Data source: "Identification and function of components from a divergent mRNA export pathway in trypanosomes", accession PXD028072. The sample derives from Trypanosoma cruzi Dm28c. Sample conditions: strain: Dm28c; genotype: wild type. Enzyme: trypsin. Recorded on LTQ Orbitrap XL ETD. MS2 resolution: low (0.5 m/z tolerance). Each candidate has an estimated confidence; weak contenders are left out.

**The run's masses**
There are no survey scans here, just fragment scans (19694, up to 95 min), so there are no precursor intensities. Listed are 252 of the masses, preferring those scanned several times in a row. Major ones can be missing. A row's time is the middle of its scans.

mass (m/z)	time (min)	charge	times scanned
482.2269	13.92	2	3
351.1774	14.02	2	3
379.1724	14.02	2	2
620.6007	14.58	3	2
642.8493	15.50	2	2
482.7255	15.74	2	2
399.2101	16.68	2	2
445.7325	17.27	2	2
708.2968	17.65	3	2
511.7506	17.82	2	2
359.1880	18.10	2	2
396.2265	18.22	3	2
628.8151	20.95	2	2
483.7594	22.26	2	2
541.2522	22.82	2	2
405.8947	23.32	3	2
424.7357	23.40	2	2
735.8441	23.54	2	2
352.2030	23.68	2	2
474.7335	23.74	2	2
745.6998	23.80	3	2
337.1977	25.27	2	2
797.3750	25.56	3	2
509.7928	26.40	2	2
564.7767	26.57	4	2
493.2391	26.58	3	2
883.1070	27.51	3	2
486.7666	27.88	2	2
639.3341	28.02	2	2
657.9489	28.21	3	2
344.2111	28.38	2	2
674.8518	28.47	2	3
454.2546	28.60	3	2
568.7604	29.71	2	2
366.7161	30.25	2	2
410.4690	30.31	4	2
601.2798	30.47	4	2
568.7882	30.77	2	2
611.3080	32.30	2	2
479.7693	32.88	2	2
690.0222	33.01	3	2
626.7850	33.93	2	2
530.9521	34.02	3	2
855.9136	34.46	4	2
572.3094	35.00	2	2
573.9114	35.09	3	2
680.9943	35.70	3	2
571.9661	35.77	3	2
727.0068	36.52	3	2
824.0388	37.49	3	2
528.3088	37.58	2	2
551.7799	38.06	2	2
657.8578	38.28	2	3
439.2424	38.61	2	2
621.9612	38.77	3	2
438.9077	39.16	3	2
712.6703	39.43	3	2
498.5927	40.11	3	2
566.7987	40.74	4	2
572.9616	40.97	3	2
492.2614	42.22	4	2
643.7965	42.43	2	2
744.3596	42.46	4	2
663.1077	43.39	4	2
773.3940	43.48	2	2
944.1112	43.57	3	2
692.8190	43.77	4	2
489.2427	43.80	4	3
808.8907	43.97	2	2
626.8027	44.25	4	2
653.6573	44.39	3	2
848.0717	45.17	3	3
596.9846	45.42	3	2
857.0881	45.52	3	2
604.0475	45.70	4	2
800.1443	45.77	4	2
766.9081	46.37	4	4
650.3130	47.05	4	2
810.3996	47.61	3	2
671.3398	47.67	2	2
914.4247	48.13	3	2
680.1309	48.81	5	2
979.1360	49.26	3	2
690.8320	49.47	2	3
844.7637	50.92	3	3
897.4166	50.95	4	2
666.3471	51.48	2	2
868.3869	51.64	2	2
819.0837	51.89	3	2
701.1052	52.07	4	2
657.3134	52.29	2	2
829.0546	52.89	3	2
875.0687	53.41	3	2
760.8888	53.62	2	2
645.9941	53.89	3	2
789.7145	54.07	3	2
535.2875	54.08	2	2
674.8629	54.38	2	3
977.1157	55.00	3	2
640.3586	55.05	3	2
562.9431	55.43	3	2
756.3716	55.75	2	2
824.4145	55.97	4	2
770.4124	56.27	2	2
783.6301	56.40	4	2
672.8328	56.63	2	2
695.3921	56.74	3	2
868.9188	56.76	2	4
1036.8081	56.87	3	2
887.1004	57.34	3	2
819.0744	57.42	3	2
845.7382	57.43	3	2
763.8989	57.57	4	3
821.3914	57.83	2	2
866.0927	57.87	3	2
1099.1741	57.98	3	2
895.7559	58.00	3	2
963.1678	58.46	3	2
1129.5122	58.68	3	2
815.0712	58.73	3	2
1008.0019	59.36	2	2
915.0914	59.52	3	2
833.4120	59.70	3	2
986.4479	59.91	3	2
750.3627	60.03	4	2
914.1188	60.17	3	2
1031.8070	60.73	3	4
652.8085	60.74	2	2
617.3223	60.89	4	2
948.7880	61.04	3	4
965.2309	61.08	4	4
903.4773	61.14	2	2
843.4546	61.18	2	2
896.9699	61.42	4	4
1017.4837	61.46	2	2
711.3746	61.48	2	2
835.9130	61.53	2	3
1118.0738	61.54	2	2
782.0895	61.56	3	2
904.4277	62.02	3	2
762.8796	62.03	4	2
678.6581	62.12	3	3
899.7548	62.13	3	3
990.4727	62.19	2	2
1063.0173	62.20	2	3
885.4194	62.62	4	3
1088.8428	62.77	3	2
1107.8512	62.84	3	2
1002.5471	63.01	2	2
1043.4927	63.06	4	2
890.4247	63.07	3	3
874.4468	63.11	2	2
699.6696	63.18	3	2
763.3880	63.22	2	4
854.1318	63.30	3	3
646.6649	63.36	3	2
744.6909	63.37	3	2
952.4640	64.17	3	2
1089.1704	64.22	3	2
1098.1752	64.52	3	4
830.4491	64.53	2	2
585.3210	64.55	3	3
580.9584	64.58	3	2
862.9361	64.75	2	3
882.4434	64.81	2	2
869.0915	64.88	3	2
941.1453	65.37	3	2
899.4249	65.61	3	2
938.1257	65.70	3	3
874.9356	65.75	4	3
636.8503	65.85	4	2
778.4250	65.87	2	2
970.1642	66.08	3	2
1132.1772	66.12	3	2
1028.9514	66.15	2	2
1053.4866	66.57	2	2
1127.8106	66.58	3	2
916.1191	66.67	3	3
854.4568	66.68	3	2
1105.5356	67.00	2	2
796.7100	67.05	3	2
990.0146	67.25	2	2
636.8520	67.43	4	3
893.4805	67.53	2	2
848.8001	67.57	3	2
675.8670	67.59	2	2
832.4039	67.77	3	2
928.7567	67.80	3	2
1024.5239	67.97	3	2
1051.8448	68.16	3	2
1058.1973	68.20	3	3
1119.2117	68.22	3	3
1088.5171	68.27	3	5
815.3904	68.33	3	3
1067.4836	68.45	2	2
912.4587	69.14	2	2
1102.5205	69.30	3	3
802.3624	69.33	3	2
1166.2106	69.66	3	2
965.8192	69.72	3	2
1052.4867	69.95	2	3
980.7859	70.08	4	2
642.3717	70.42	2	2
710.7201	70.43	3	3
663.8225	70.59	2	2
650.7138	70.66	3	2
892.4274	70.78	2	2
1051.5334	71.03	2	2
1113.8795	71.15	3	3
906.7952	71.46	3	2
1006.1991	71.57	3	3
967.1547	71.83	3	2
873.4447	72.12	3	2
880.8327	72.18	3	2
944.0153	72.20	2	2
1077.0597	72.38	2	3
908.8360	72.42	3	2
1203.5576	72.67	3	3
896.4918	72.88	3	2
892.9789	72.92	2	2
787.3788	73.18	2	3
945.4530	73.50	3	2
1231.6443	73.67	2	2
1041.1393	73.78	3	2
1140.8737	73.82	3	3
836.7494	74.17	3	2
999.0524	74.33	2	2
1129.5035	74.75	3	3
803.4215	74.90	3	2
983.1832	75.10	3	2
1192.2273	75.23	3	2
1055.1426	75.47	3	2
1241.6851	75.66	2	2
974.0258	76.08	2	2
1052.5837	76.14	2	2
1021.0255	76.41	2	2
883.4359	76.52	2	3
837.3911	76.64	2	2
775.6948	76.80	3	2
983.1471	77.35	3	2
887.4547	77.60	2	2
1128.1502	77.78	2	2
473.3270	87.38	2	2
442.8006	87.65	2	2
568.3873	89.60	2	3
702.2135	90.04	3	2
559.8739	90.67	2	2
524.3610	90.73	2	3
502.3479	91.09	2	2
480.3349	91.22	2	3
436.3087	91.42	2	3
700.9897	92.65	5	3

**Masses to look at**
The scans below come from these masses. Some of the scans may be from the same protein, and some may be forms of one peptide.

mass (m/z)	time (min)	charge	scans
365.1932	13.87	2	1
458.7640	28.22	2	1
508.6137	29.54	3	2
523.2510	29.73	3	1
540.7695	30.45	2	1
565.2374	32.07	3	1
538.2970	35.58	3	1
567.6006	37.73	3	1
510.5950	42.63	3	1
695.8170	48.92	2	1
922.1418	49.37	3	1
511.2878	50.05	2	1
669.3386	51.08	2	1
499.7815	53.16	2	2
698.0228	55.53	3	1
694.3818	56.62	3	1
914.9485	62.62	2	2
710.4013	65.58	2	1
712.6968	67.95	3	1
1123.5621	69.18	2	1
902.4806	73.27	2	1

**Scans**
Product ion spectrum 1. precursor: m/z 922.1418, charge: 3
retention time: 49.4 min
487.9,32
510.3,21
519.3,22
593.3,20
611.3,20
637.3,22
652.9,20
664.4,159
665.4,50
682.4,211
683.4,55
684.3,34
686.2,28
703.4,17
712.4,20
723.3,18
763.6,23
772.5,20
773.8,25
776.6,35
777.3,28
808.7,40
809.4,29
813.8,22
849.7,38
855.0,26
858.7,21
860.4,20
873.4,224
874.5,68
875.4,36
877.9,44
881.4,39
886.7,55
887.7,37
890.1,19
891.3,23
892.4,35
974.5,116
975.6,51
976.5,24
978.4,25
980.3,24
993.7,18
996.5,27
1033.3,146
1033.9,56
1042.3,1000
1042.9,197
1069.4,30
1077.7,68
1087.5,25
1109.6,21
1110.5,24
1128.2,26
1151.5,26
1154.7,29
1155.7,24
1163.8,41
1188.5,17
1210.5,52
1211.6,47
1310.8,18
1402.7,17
Marked peaks:
1042.3,y22²⁺
873.4,y9
682.4,b9
664.4,b9-H2O
1033.3,y22-H2O²⁺
974.5,y10
1077.7,y23²⁺
874.5,y9 isotope
683.4,b9 isotope
975.6,y10 isotope
665.4,b9-H2O isotope
1163.8,y25²⁺
1128.2,y24²⁺
1087.5,y11
510.3,b7
611.3,b8
593.3,b8-H2O
1402.7,y15
Sequences that fit:
  GAAPAAATAPPTATNVGGNSLTPATDITGAK - 0.90

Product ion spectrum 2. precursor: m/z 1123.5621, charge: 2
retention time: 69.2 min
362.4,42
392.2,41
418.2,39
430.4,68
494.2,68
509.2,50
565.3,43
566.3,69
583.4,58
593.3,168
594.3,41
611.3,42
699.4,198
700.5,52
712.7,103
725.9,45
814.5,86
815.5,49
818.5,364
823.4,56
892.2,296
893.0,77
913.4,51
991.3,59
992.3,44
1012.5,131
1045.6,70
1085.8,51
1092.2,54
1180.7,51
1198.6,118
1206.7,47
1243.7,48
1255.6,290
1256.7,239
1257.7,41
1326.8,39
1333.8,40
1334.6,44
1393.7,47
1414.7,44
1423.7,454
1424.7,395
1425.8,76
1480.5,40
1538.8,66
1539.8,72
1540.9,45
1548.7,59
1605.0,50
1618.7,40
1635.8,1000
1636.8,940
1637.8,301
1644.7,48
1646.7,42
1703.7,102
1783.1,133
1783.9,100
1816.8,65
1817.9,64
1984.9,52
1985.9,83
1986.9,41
Marked peaks:
1635.8,y16
1636.8,y16 isotope
1423.7,y14
1424.7,y14 isotope
818.5,y16²⁺
892.2,y17²⁺
1255.6,y12
1256.7,y12 isotope
699.4,y6
593.3,b6-H2O
1783.1,y17
1012.5,y9
1198.6,y11
712.7,y14²⁺
1703.7,b18
1783.9,y17 isotope
814.5,y7
1985.9,b20-NH3
1539.8,y15 isotope
1045.6,y20²⁺
430.4,y3
1538.8,y15
1816.8,b19
1817.9,b19 isotope
991.3,b10
583.4,a6
823.4,b8
700.5,y6 isotope
1984.9,b20-H2O
1180.7,y11-H2O
913.4,y8
815.5,y7 isotope
992.3,b10 isotope
1414.7,b15-H2O
611.3,b6
1986.9,b20-NH3 isotope
594.3,b6-H2O isotope
1618.7,y16-NH3
1326.8,y13
Sequences that fit:
  GVGSYFPDPAGGEVVDGVLWPK - 0.99

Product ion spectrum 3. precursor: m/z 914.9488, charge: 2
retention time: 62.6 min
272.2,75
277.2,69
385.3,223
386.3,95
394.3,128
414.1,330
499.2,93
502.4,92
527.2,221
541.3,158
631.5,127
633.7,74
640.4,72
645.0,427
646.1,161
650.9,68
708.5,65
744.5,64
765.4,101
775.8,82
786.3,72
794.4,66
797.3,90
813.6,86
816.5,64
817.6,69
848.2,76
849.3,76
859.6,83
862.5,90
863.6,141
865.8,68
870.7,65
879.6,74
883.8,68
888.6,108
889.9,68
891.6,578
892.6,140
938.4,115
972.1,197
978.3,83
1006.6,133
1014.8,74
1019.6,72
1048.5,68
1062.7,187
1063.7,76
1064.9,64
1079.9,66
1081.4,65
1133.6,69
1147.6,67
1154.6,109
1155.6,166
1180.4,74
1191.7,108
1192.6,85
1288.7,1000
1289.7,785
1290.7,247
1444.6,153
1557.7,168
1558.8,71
Marked peaks:
1288.7,y11
1289.7,y11 isotope
891.6,y7
645.0,y11²⁺
385.3,y3
1062.7,y9
1557.7,b13
541.3,b4
1444.6,b12
892.6,y7 isotope
394.3,b3-H2O
631.5,y5
938.4,b8
1191.7,y10
1192.6,y10 isotope
1063.7,y9 isotope
272.2,y2
1180.4,b10-H2O
1558.8,b13 isotope
794.4,y6
Sequences that fit:
  YTFEPEGNPYFVIPR - 0.99

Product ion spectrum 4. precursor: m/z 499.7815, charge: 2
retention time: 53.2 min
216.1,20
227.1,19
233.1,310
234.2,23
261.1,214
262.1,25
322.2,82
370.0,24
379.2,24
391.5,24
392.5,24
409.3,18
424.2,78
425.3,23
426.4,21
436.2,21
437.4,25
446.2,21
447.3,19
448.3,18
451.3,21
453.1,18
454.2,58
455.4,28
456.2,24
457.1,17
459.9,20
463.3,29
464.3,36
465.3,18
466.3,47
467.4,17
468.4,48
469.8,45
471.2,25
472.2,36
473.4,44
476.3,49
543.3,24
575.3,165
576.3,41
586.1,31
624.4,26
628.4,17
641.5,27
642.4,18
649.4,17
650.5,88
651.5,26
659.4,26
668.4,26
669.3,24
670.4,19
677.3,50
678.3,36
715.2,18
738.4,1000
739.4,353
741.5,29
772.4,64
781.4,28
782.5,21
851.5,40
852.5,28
Marked peaks:
738.4,y6
739.4,y6 isotope
233.1,a2
261.1,b2
575.3,y5
424.2,b3
476.3,y4
576.3,y5 isotope
851.5,y7
852.5,b7
425.3,b3 isotope
Sequences that fit:
  FLYVDITK - 0.98

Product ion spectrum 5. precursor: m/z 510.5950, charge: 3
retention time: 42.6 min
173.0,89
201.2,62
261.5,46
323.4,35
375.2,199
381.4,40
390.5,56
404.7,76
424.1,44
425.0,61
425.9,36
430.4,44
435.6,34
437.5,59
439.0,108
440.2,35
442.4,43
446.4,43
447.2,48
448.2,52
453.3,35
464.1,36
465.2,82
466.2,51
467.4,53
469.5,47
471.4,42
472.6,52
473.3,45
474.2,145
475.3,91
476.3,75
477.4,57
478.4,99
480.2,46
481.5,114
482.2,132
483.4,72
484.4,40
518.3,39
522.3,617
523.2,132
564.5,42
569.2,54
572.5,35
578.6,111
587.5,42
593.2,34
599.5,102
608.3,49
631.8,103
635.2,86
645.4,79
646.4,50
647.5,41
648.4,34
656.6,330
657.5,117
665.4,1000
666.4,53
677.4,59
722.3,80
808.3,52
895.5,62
Marked peaks:
665.4,y12²⁺
522.3,y4
656.6,y12-H2O²⁺
375.2,y3
523.2,y4 isotope
578.6,b11²⁺ or y10-H2O²⁺
173.0,a2
635.2,y5
722.3,y6
404.7,b8²⁺
201.2,b2
895.5,b9
448.2,b9²⁺
808.3,b8
Sequences that fit:
  SLGVHEGQSLFAER - 0.99

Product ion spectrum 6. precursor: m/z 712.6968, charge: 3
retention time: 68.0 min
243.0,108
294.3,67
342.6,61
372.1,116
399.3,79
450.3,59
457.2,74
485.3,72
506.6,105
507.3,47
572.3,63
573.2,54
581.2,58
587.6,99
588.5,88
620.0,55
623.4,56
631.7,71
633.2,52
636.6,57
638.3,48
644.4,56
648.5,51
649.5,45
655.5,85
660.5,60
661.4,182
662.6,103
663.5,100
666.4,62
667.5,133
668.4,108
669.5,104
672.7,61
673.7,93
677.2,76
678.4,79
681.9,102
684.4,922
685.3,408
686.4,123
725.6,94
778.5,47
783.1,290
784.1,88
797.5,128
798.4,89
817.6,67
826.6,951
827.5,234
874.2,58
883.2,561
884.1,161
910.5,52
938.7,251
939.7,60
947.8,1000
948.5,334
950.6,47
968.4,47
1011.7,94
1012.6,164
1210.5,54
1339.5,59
Marked peaks:
947.8,y16²⁺
826.6,y14²⁺
684.4,y6
883.2,y15²⁺
685.3,y6 isotope
783.1,y13²⁺
938.7,y16-H2O²⁺
661.4,y11²⁺ or b11-H2O²⁺
797.5,y7
372.1,b3
243.0,b2
506.6,y9²⁺
587.6,y5 or y10²⁺
1011.7,y9
725.6,y12²⁺
399.3,y7²⁺
485.3,b4
817.6,y14-H2O²⁺
294.3,y5²⁺
572.3,b5
666.4,y6-H2O
450.3,y4
1339.5,b11
910.5,y8
Sequences that fit:
  LEELSDQFYTLIPHAFGR - 0.99

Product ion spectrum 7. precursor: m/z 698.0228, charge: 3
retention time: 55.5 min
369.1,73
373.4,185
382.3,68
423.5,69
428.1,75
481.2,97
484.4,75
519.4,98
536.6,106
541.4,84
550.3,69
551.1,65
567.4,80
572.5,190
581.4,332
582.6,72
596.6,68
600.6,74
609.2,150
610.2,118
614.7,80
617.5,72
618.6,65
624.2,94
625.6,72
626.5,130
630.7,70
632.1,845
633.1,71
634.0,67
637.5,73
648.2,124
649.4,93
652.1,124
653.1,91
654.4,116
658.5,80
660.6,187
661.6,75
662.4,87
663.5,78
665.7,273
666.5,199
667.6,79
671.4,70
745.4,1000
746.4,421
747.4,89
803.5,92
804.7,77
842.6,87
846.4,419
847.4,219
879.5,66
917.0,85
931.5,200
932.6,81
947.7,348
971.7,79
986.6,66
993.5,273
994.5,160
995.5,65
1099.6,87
Marked peaks:
745.4,y6
746.4,y6 isotope
846.4,y7
581.4,y10²⁺
993.5,y8
847.4,y7 isotope
931.5,b8
572.5,y10-H2O²⁺
373.4,y6²⁺
994.5,y8 isotope
648.2,y5
519.4,y4
624.2,b11²⁺
803.5,b7
1099.6,b10
917.0,y16-H2O²⁺
541.4,b10-H2O²⁺
932.6,b8 isotope
484.4,b4
671.4,b6-NH3
550.3,b10²⁺
Sequences that fit:
  LKELFGDQPAFTPENMVR - 0.90

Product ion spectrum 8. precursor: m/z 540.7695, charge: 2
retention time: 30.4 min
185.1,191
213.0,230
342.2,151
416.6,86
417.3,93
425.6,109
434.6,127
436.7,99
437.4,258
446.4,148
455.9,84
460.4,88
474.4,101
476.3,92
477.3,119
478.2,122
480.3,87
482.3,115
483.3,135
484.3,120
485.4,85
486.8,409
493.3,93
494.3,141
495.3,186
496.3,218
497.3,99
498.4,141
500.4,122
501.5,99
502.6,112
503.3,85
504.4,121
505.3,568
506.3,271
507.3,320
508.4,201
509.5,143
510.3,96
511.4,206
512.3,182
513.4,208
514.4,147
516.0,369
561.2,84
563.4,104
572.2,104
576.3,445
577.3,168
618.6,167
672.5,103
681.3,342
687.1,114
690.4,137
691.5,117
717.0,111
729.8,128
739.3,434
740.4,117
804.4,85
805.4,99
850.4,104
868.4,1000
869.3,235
Marked peaks:
868.4,y7
505.3,y4 or b4
576.3,y5
739.3,y6
869.3,y7 isotope
213.0,b2
185.1,a2
577.3,y5 isotope
342.2,b3
740.4,y6 isotope
850.4,y7-H2O
805.4,b7
Sequences that fit:
  IVEYADNTR - 0.99

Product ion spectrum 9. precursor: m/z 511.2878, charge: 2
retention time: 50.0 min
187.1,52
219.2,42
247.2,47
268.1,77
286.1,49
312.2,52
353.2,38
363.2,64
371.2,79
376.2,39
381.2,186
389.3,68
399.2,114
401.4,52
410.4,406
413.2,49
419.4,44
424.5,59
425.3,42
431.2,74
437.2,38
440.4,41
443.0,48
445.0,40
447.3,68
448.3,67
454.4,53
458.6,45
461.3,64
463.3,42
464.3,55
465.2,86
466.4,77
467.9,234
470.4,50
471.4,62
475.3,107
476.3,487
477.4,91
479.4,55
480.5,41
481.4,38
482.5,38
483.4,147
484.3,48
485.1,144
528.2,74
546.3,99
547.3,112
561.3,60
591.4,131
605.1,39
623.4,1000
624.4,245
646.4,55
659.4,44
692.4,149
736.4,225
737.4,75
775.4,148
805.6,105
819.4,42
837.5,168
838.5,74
Marked peaks:
623.4,y5
476.3,y4
410.4,y7-H2O²⁺
624.4,y5 isotope
467.9,y8²⁺
736.4,y6
381.2,b4-H2O
837.5,y7
399.2,b4
546.3,b5
477.4,y4 isotope
268.1,b3-H2O
737.4,y6 isotope
528.2,b5-H2O
838.5,y7 isotope
389.3,y3
286.1,b3
Sequences that fit:
  SPTLFSTLR - 0.99

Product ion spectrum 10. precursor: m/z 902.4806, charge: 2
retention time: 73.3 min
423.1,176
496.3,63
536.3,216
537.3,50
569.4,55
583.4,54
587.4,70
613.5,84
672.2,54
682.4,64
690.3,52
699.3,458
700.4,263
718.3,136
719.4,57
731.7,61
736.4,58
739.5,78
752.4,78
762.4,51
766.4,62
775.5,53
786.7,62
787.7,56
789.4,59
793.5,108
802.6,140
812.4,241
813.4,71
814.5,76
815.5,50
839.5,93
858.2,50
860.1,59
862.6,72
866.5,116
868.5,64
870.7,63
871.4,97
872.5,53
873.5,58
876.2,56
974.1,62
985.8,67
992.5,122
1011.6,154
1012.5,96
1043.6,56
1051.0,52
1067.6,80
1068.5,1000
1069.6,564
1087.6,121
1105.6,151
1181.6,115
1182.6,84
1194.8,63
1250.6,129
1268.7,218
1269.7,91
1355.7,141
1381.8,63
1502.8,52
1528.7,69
Marked peaks:
1068.5,y9
1069.6,y9 isotope
699.3,y5
700.4,y5 isotope
812.4,y6
1268.7,y11
536.3,y4 or b5
423.1,y3
1011.6,y8
1105.6,b11
1355.7,y12
802.6,y14²⁺
718.3,b7-H2O
1250.6,b12-H2O or y11-H2O
992.5,b10
1087.6,b11-H2O
866.5,y7-NH3
1181.6,y10
793.5,b8 or y14-H2O²⁺
1012.5,y8 isotope
1269.7,y11 isotope
1182.6,y10 isotope
813.4,y6 isotope
1528.7,b14
682.4,y5-NH3
1381.8,b13
736.4,b7
719.4,b7-H2O isotope
775.5,b8-H2O
1502.8,y13
Sequences that fit:
  TVTFSSLGQALYLFEK - 0.99

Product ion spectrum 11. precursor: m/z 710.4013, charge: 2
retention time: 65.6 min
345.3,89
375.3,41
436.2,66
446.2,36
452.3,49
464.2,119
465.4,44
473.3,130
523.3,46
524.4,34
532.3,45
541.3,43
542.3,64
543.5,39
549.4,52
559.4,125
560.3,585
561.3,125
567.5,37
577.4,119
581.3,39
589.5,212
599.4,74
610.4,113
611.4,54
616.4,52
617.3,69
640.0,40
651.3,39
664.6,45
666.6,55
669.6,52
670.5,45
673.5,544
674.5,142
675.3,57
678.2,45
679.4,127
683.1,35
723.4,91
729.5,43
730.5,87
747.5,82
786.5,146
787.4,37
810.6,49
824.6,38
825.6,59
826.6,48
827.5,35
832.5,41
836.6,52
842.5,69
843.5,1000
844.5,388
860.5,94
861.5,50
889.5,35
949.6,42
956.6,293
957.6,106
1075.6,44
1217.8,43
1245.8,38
Marked peaks:
843.5,y8
560.3,y5
673.5,y6
844.5,y8 isotope
956.6,y9
786.5,y7
674.5,y6 isotope
473.3,y4
559.4,b5-H2O
561.3,y5 isotope
577.4,b5
464.2,b4
957.6,y9 isotope
860.5,b8
345.3,y3
730.5,b7-NH3
747.5,b7
842.5,b8-H2O
617.3,b6-NH3
436.2,a4
542.3,y5-H2O
825.6,y8-H2O
616.4,b6-H2O
549.4,a5
861.5,b8 isotope
1075.6,b10
465.4,b4 isotope
729.5,b7-H2O
1217.8,y11
832.5,a8
1245.8,b12
787.4,y7 isotope
446.2,b4-H2O
Sequences that fit:
  TTNFIGILSQGLR - 0.99

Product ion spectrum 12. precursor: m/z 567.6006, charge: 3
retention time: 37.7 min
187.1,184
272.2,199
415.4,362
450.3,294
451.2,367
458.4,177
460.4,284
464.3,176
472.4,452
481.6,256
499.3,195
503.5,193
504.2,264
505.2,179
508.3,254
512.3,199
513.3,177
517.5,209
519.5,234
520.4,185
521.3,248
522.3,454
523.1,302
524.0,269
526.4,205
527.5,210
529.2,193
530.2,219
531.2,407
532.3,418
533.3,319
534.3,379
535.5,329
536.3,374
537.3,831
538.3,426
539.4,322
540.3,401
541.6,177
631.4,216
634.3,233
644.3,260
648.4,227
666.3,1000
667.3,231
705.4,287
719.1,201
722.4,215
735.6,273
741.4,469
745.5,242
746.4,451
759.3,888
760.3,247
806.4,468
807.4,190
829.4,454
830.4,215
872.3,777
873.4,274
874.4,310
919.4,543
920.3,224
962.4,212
Marked peaks:
666.3,y5
759.3,b6
537.3,y4
872.3,b7
829.4,y6
415.4,y6²⁺
450.3,y3
873.4,b7 isotope
644.3,b5
760.3,b6 isotope
667.3,y5 isotope
648.4,y5-H2O
830.4,y6 isotope
529.2,b4
Sequences that fit:
  RQDEDDLYESFKR - 0.99

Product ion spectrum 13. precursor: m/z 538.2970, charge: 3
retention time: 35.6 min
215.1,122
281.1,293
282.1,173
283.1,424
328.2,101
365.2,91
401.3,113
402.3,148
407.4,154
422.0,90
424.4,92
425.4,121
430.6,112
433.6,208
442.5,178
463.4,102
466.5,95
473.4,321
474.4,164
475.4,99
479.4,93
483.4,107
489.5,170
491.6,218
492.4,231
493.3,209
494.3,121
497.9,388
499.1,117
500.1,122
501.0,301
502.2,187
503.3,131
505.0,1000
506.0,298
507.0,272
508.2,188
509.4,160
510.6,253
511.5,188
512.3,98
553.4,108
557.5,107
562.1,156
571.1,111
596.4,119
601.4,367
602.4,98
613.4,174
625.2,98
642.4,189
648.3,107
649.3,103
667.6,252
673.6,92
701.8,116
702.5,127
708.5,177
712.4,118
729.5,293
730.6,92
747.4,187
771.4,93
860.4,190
Marked peaks:
497.9,b9-H2O²⁺
601.4,y5
473.4,y4
501.0,y9²⁺
729.5,y6
613.4,b5
402.3,y3
215.1,a2
500.1,b4
571.1,b10²⁺
557.5,y10²⁺
602.4,y5 isotope
771.4,b7
730.6,y6 isotope
422.0,y7²⁺
Sequences that fit:
  NKEQLGTLQQANLR - 0.99

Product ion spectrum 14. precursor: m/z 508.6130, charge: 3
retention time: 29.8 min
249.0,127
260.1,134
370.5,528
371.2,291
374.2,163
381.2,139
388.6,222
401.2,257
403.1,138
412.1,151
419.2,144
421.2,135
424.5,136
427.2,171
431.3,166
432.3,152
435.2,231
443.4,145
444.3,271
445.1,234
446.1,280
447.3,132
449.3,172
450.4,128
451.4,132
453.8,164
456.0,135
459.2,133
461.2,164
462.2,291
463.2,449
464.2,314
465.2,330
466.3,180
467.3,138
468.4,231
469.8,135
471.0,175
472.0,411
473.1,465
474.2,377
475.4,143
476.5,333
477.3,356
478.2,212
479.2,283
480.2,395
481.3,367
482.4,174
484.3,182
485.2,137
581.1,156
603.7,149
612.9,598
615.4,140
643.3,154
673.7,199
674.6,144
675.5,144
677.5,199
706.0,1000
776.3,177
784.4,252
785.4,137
Marked peaks: none
Sequences that fit: not identified

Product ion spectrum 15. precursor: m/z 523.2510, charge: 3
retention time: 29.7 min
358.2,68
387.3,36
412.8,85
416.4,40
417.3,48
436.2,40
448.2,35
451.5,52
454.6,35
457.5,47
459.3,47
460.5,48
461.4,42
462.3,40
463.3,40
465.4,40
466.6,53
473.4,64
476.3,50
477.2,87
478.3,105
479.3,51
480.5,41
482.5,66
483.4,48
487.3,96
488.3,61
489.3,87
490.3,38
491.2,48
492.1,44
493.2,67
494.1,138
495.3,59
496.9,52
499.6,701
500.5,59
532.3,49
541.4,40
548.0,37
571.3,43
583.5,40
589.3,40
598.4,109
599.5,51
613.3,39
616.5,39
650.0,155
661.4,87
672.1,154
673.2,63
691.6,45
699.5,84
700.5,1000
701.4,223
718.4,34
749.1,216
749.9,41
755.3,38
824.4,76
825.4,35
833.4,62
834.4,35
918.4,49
Marked peaks:
700.5,y11²⁺
499.6,y12³⁺
749.1,y12²⁺
672.1,y10²⁺
598.4,y9²⁺ or b6-H2O
487.3,b5
661.4,y5
477.2,y7²⁺
412.8,y6²⁺
824.4,y6
825.4,y6 isotope
Sequences that fit:
  APGFNEKYEEQQK - 0.99

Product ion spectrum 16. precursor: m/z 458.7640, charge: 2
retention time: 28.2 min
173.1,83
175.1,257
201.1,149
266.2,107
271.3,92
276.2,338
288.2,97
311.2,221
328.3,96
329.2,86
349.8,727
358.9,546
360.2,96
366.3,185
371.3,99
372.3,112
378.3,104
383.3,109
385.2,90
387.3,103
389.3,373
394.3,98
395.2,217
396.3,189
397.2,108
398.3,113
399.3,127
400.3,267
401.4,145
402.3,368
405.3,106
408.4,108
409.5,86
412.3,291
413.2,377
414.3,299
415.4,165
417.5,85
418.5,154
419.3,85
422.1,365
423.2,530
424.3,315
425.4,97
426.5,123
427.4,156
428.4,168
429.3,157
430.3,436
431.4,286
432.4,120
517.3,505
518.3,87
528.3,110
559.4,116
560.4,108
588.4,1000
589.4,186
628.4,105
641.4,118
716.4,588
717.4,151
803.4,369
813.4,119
Marked peaks:
588.4,y5
716.4,y6
358.9,y6²⁺
517.3,y4
389.3,y3
803.4,y7
402.3,y7²⁺
276.2,y2
400.3,b4
175.1,y1
311.2,b3-H2O
589.4,y5 isotope
717.4,y6 isotope
201.1,b2
641.4,b6
372.3,y3-NH3 or a4
528.3,b5
371.3,y3-H2O
518.3,y4 isotope
329.2,b3
173.1,a2
Sequences that fit:
  ISQAQITR - 0.99

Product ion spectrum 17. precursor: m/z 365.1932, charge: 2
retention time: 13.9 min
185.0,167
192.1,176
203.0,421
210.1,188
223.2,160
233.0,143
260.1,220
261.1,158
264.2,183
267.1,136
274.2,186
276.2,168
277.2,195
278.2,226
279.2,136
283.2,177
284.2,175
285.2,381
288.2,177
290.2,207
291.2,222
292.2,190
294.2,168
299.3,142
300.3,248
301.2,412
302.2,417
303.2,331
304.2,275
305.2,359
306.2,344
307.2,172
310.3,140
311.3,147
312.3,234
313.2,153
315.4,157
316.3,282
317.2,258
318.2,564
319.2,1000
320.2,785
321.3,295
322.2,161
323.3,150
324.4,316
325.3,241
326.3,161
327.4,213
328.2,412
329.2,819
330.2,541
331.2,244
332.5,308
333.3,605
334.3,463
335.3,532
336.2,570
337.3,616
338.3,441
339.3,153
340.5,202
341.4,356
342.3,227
Marked peaks: none
Sequences that fit: no confident match

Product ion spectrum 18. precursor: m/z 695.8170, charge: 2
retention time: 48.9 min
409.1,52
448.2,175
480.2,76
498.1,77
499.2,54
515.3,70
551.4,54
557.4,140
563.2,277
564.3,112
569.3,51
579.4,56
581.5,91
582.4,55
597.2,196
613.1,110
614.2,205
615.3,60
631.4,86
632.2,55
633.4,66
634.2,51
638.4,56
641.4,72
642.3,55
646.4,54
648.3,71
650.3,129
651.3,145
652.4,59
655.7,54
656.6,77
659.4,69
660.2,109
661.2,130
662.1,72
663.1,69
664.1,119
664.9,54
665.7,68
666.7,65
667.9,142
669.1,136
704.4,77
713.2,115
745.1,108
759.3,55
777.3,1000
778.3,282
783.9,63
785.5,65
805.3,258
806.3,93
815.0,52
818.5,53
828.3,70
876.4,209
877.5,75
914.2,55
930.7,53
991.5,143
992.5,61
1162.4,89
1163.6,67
Marked peaks:
777.3,y6
778.3,y6 isotope
563.2,y4
876.4,y7
614.2,b6
597.2,b6-NH3
448.2,y3
991.5,y8
661.2,y5-NH3
713.2,b7
564.3,y4 isotope
660.2,y5-H2O
1162.4,y10
498.1,b5-NH3
877.5,y7 isotope
662.1,y5-NH3 isotope
828.3,b8
515.3,b5
1163.6,y10 isotope
992.5,y8 isotope
615.3,b6 isotope
638.4,y11²⁺
759.3,y6-H2O
Sequences that fit:
  DLGNDVVDDC(+57.02)IR - 0.99

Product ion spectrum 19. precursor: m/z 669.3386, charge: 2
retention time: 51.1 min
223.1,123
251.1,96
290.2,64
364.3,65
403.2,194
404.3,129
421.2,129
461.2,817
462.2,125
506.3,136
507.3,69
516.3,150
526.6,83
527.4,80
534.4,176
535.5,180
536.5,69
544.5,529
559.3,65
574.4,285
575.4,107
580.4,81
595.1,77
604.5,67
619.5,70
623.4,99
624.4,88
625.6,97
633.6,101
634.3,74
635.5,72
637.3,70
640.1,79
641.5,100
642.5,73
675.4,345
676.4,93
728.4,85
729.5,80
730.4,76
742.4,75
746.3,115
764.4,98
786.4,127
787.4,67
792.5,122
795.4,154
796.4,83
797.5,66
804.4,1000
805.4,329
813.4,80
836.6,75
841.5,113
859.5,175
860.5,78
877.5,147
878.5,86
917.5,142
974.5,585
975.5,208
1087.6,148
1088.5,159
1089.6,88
Marked peaks:
804.4,y7
461.2,y4
974.5,y9
544.5,y10²⁺
675.4,y6
805.4,y7 isotope
574.4,y5
975.5,y9 isotope
403.2,b4-H2O
534.4,b5
859.5,b8-H2O
516.3,b5-H2O
1087.6,y10
877.5,b8
917.5,y8
506.3,a5
421.2,b4
786.4,y7-H2O
462.2,y4 isotope
223.1,a2
746.3,b7-H2O
575.4,y5 isotope
764.4,b7
251.1,b2
676.4,y6 isotope
878.5,b8 isotope
364.3,b3
290.2,y2
Sequences that fit:
  SYLGIETLGNDR - 0.99

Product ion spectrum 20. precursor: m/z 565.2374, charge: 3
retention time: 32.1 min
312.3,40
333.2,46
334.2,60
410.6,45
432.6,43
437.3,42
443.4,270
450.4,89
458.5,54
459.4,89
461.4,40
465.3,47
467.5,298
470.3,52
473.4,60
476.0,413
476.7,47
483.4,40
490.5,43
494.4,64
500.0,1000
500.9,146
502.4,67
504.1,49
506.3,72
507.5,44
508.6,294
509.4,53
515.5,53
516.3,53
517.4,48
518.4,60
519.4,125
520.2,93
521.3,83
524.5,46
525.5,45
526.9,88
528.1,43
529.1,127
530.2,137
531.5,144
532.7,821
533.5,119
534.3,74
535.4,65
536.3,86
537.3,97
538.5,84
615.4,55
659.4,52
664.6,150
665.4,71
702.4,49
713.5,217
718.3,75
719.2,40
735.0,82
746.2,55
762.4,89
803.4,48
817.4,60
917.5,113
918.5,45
Marked peaks: none
Sequences that fit: no reliable match

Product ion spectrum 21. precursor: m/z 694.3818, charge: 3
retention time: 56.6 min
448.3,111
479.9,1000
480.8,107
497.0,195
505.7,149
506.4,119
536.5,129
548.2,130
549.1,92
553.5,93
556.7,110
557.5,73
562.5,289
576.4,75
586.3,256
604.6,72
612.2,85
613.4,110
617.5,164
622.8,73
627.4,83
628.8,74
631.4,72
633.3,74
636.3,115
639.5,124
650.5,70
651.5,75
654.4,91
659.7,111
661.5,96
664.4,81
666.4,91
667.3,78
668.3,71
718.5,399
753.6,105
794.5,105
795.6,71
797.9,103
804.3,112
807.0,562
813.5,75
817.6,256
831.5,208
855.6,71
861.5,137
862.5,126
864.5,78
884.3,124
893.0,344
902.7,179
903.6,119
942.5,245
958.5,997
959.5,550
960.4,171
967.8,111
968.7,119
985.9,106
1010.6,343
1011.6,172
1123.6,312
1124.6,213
Marked peaks:
479.9,y9²⁺
958.5,y9
959.5,y9 isotope
1010.6,b10
1123.6,b11
562.5,b11²⁺
817.6,b16²⁺
1124.6,b11 isotope
902.7,b18²⁺
1011.6,b10 isotope
505.7,b10²⁺
861.5,y8
536.5,y10²⁺
639.5,b13²⁺
804.3,y7
448.3,y4
753.6,b15²⁺
794.5,b8
553.5,b11-H2O²⁺
664.4,b7-NH3
864.5,b9-NH3
576.4,y5
Sequences that fit:
  GVAEKPVISELPGEVQGLMK - 0.99

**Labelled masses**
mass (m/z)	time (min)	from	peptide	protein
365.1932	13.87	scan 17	not assigned	-
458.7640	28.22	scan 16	ISQAQITR	Poly [ADP-ribose] polymerase (V5BIU4)
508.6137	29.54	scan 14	not assigned	-
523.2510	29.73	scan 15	APGFNEKYEEQQK	DNA/RNA-binding protein Alba-like domain-containing protein (A0A2V2V474)
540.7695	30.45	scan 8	IVEYADNTR	Poly [ADP-ribose] polymerase (V5BIU4)
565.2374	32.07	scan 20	not assigned	-
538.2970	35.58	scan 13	NKEQLGTLQQANLR	Thermostable carboxypeptidase 1 (V5BMG6)
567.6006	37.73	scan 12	RQDEDDLYESFKR	Poly [ADP-ribose] polymerase (V5BIU4)
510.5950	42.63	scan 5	SLGVHEGQSLFAER	Thermostable carboxypeptidase 1 (V5BMG6)
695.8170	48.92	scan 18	DLGNDVVDDC(+57.02)IR	Thermostable carboxypeptidase 1 (V5BMG6)
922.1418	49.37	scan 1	GAAPAAATAPPTATNVGGNSLTPATDITGAK	Poly [ADP-ribose] polymerase (V5BIU4)
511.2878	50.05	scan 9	SPTLFSTLR	Uncharacterized protein (V5B314)
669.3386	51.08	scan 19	SYLGIETLGNDR	Thermostable carboxypeptidase 1 (V5BMG6)
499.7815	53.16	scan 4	FLYVDITK	DNA/RNA-binding protein Alba-like domain-containing protein (A0A2V2V474)
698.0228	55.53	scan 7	LKELFGDQPAFTPENMVR	Thermostable carboxypeptidase 1 (V5BMG6)
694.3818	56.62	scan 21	GVAEKPVISELPGEVQGLMK	Poly [ADP-ribose] polymerase (V5BIU4)
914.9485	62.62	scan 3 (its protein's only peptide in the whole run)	YTFEPEGNPYFVIPR	Calpain-like cysteine peptidase (V5BN20) (rests on one peptide)
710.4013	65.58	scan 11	TTNFIGILSQGLR	Poly [ADP-ribose] polymerase (V5BIU4)
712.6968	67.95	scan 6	LEELSDQFYTLIPHAFGR	Poly [ADP-ribose] polymerase (V5BIU4)
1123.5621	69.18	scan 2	GVGSYFPDPAGGEVVDGVLWPK	Poly [ADP-ribose] polymerase (V5BIU4)
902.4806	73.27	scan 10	TVTFSSLGQALYLFEK	Poly [ADP-ribose] polymerase (V5BIU4)

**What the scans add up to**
- Scans 1, 2, 6, 8, 10, 11, 12, 16 and 21: 9 peptides of Poly [ADP-ribose] polymerase (TCDM_07478, V5BIU4). These scans cover residues 55-85, 164-179, 227-246, 273-280, 299-316, 383-391, 409-421, 434-446 and 518-539 of its 577 residues.
- Scans 4 and 15: 2 peptides of DNA/RNA-binding protein Alba-like domain-containing protein (C4B63_51g844c, A0A2V2V474). These scans cover residues 22-29 and 94-106 of its 122 residues.
- Scans 5, 7, 13, 18 and 19: 5 peptides of Thermostable carboxypeptidase 1 (TCDM_03978, V5BMG6). These scans cover residues 70-83, 178-191, 207-224, 277-288 and 325-336 of its 390 residues.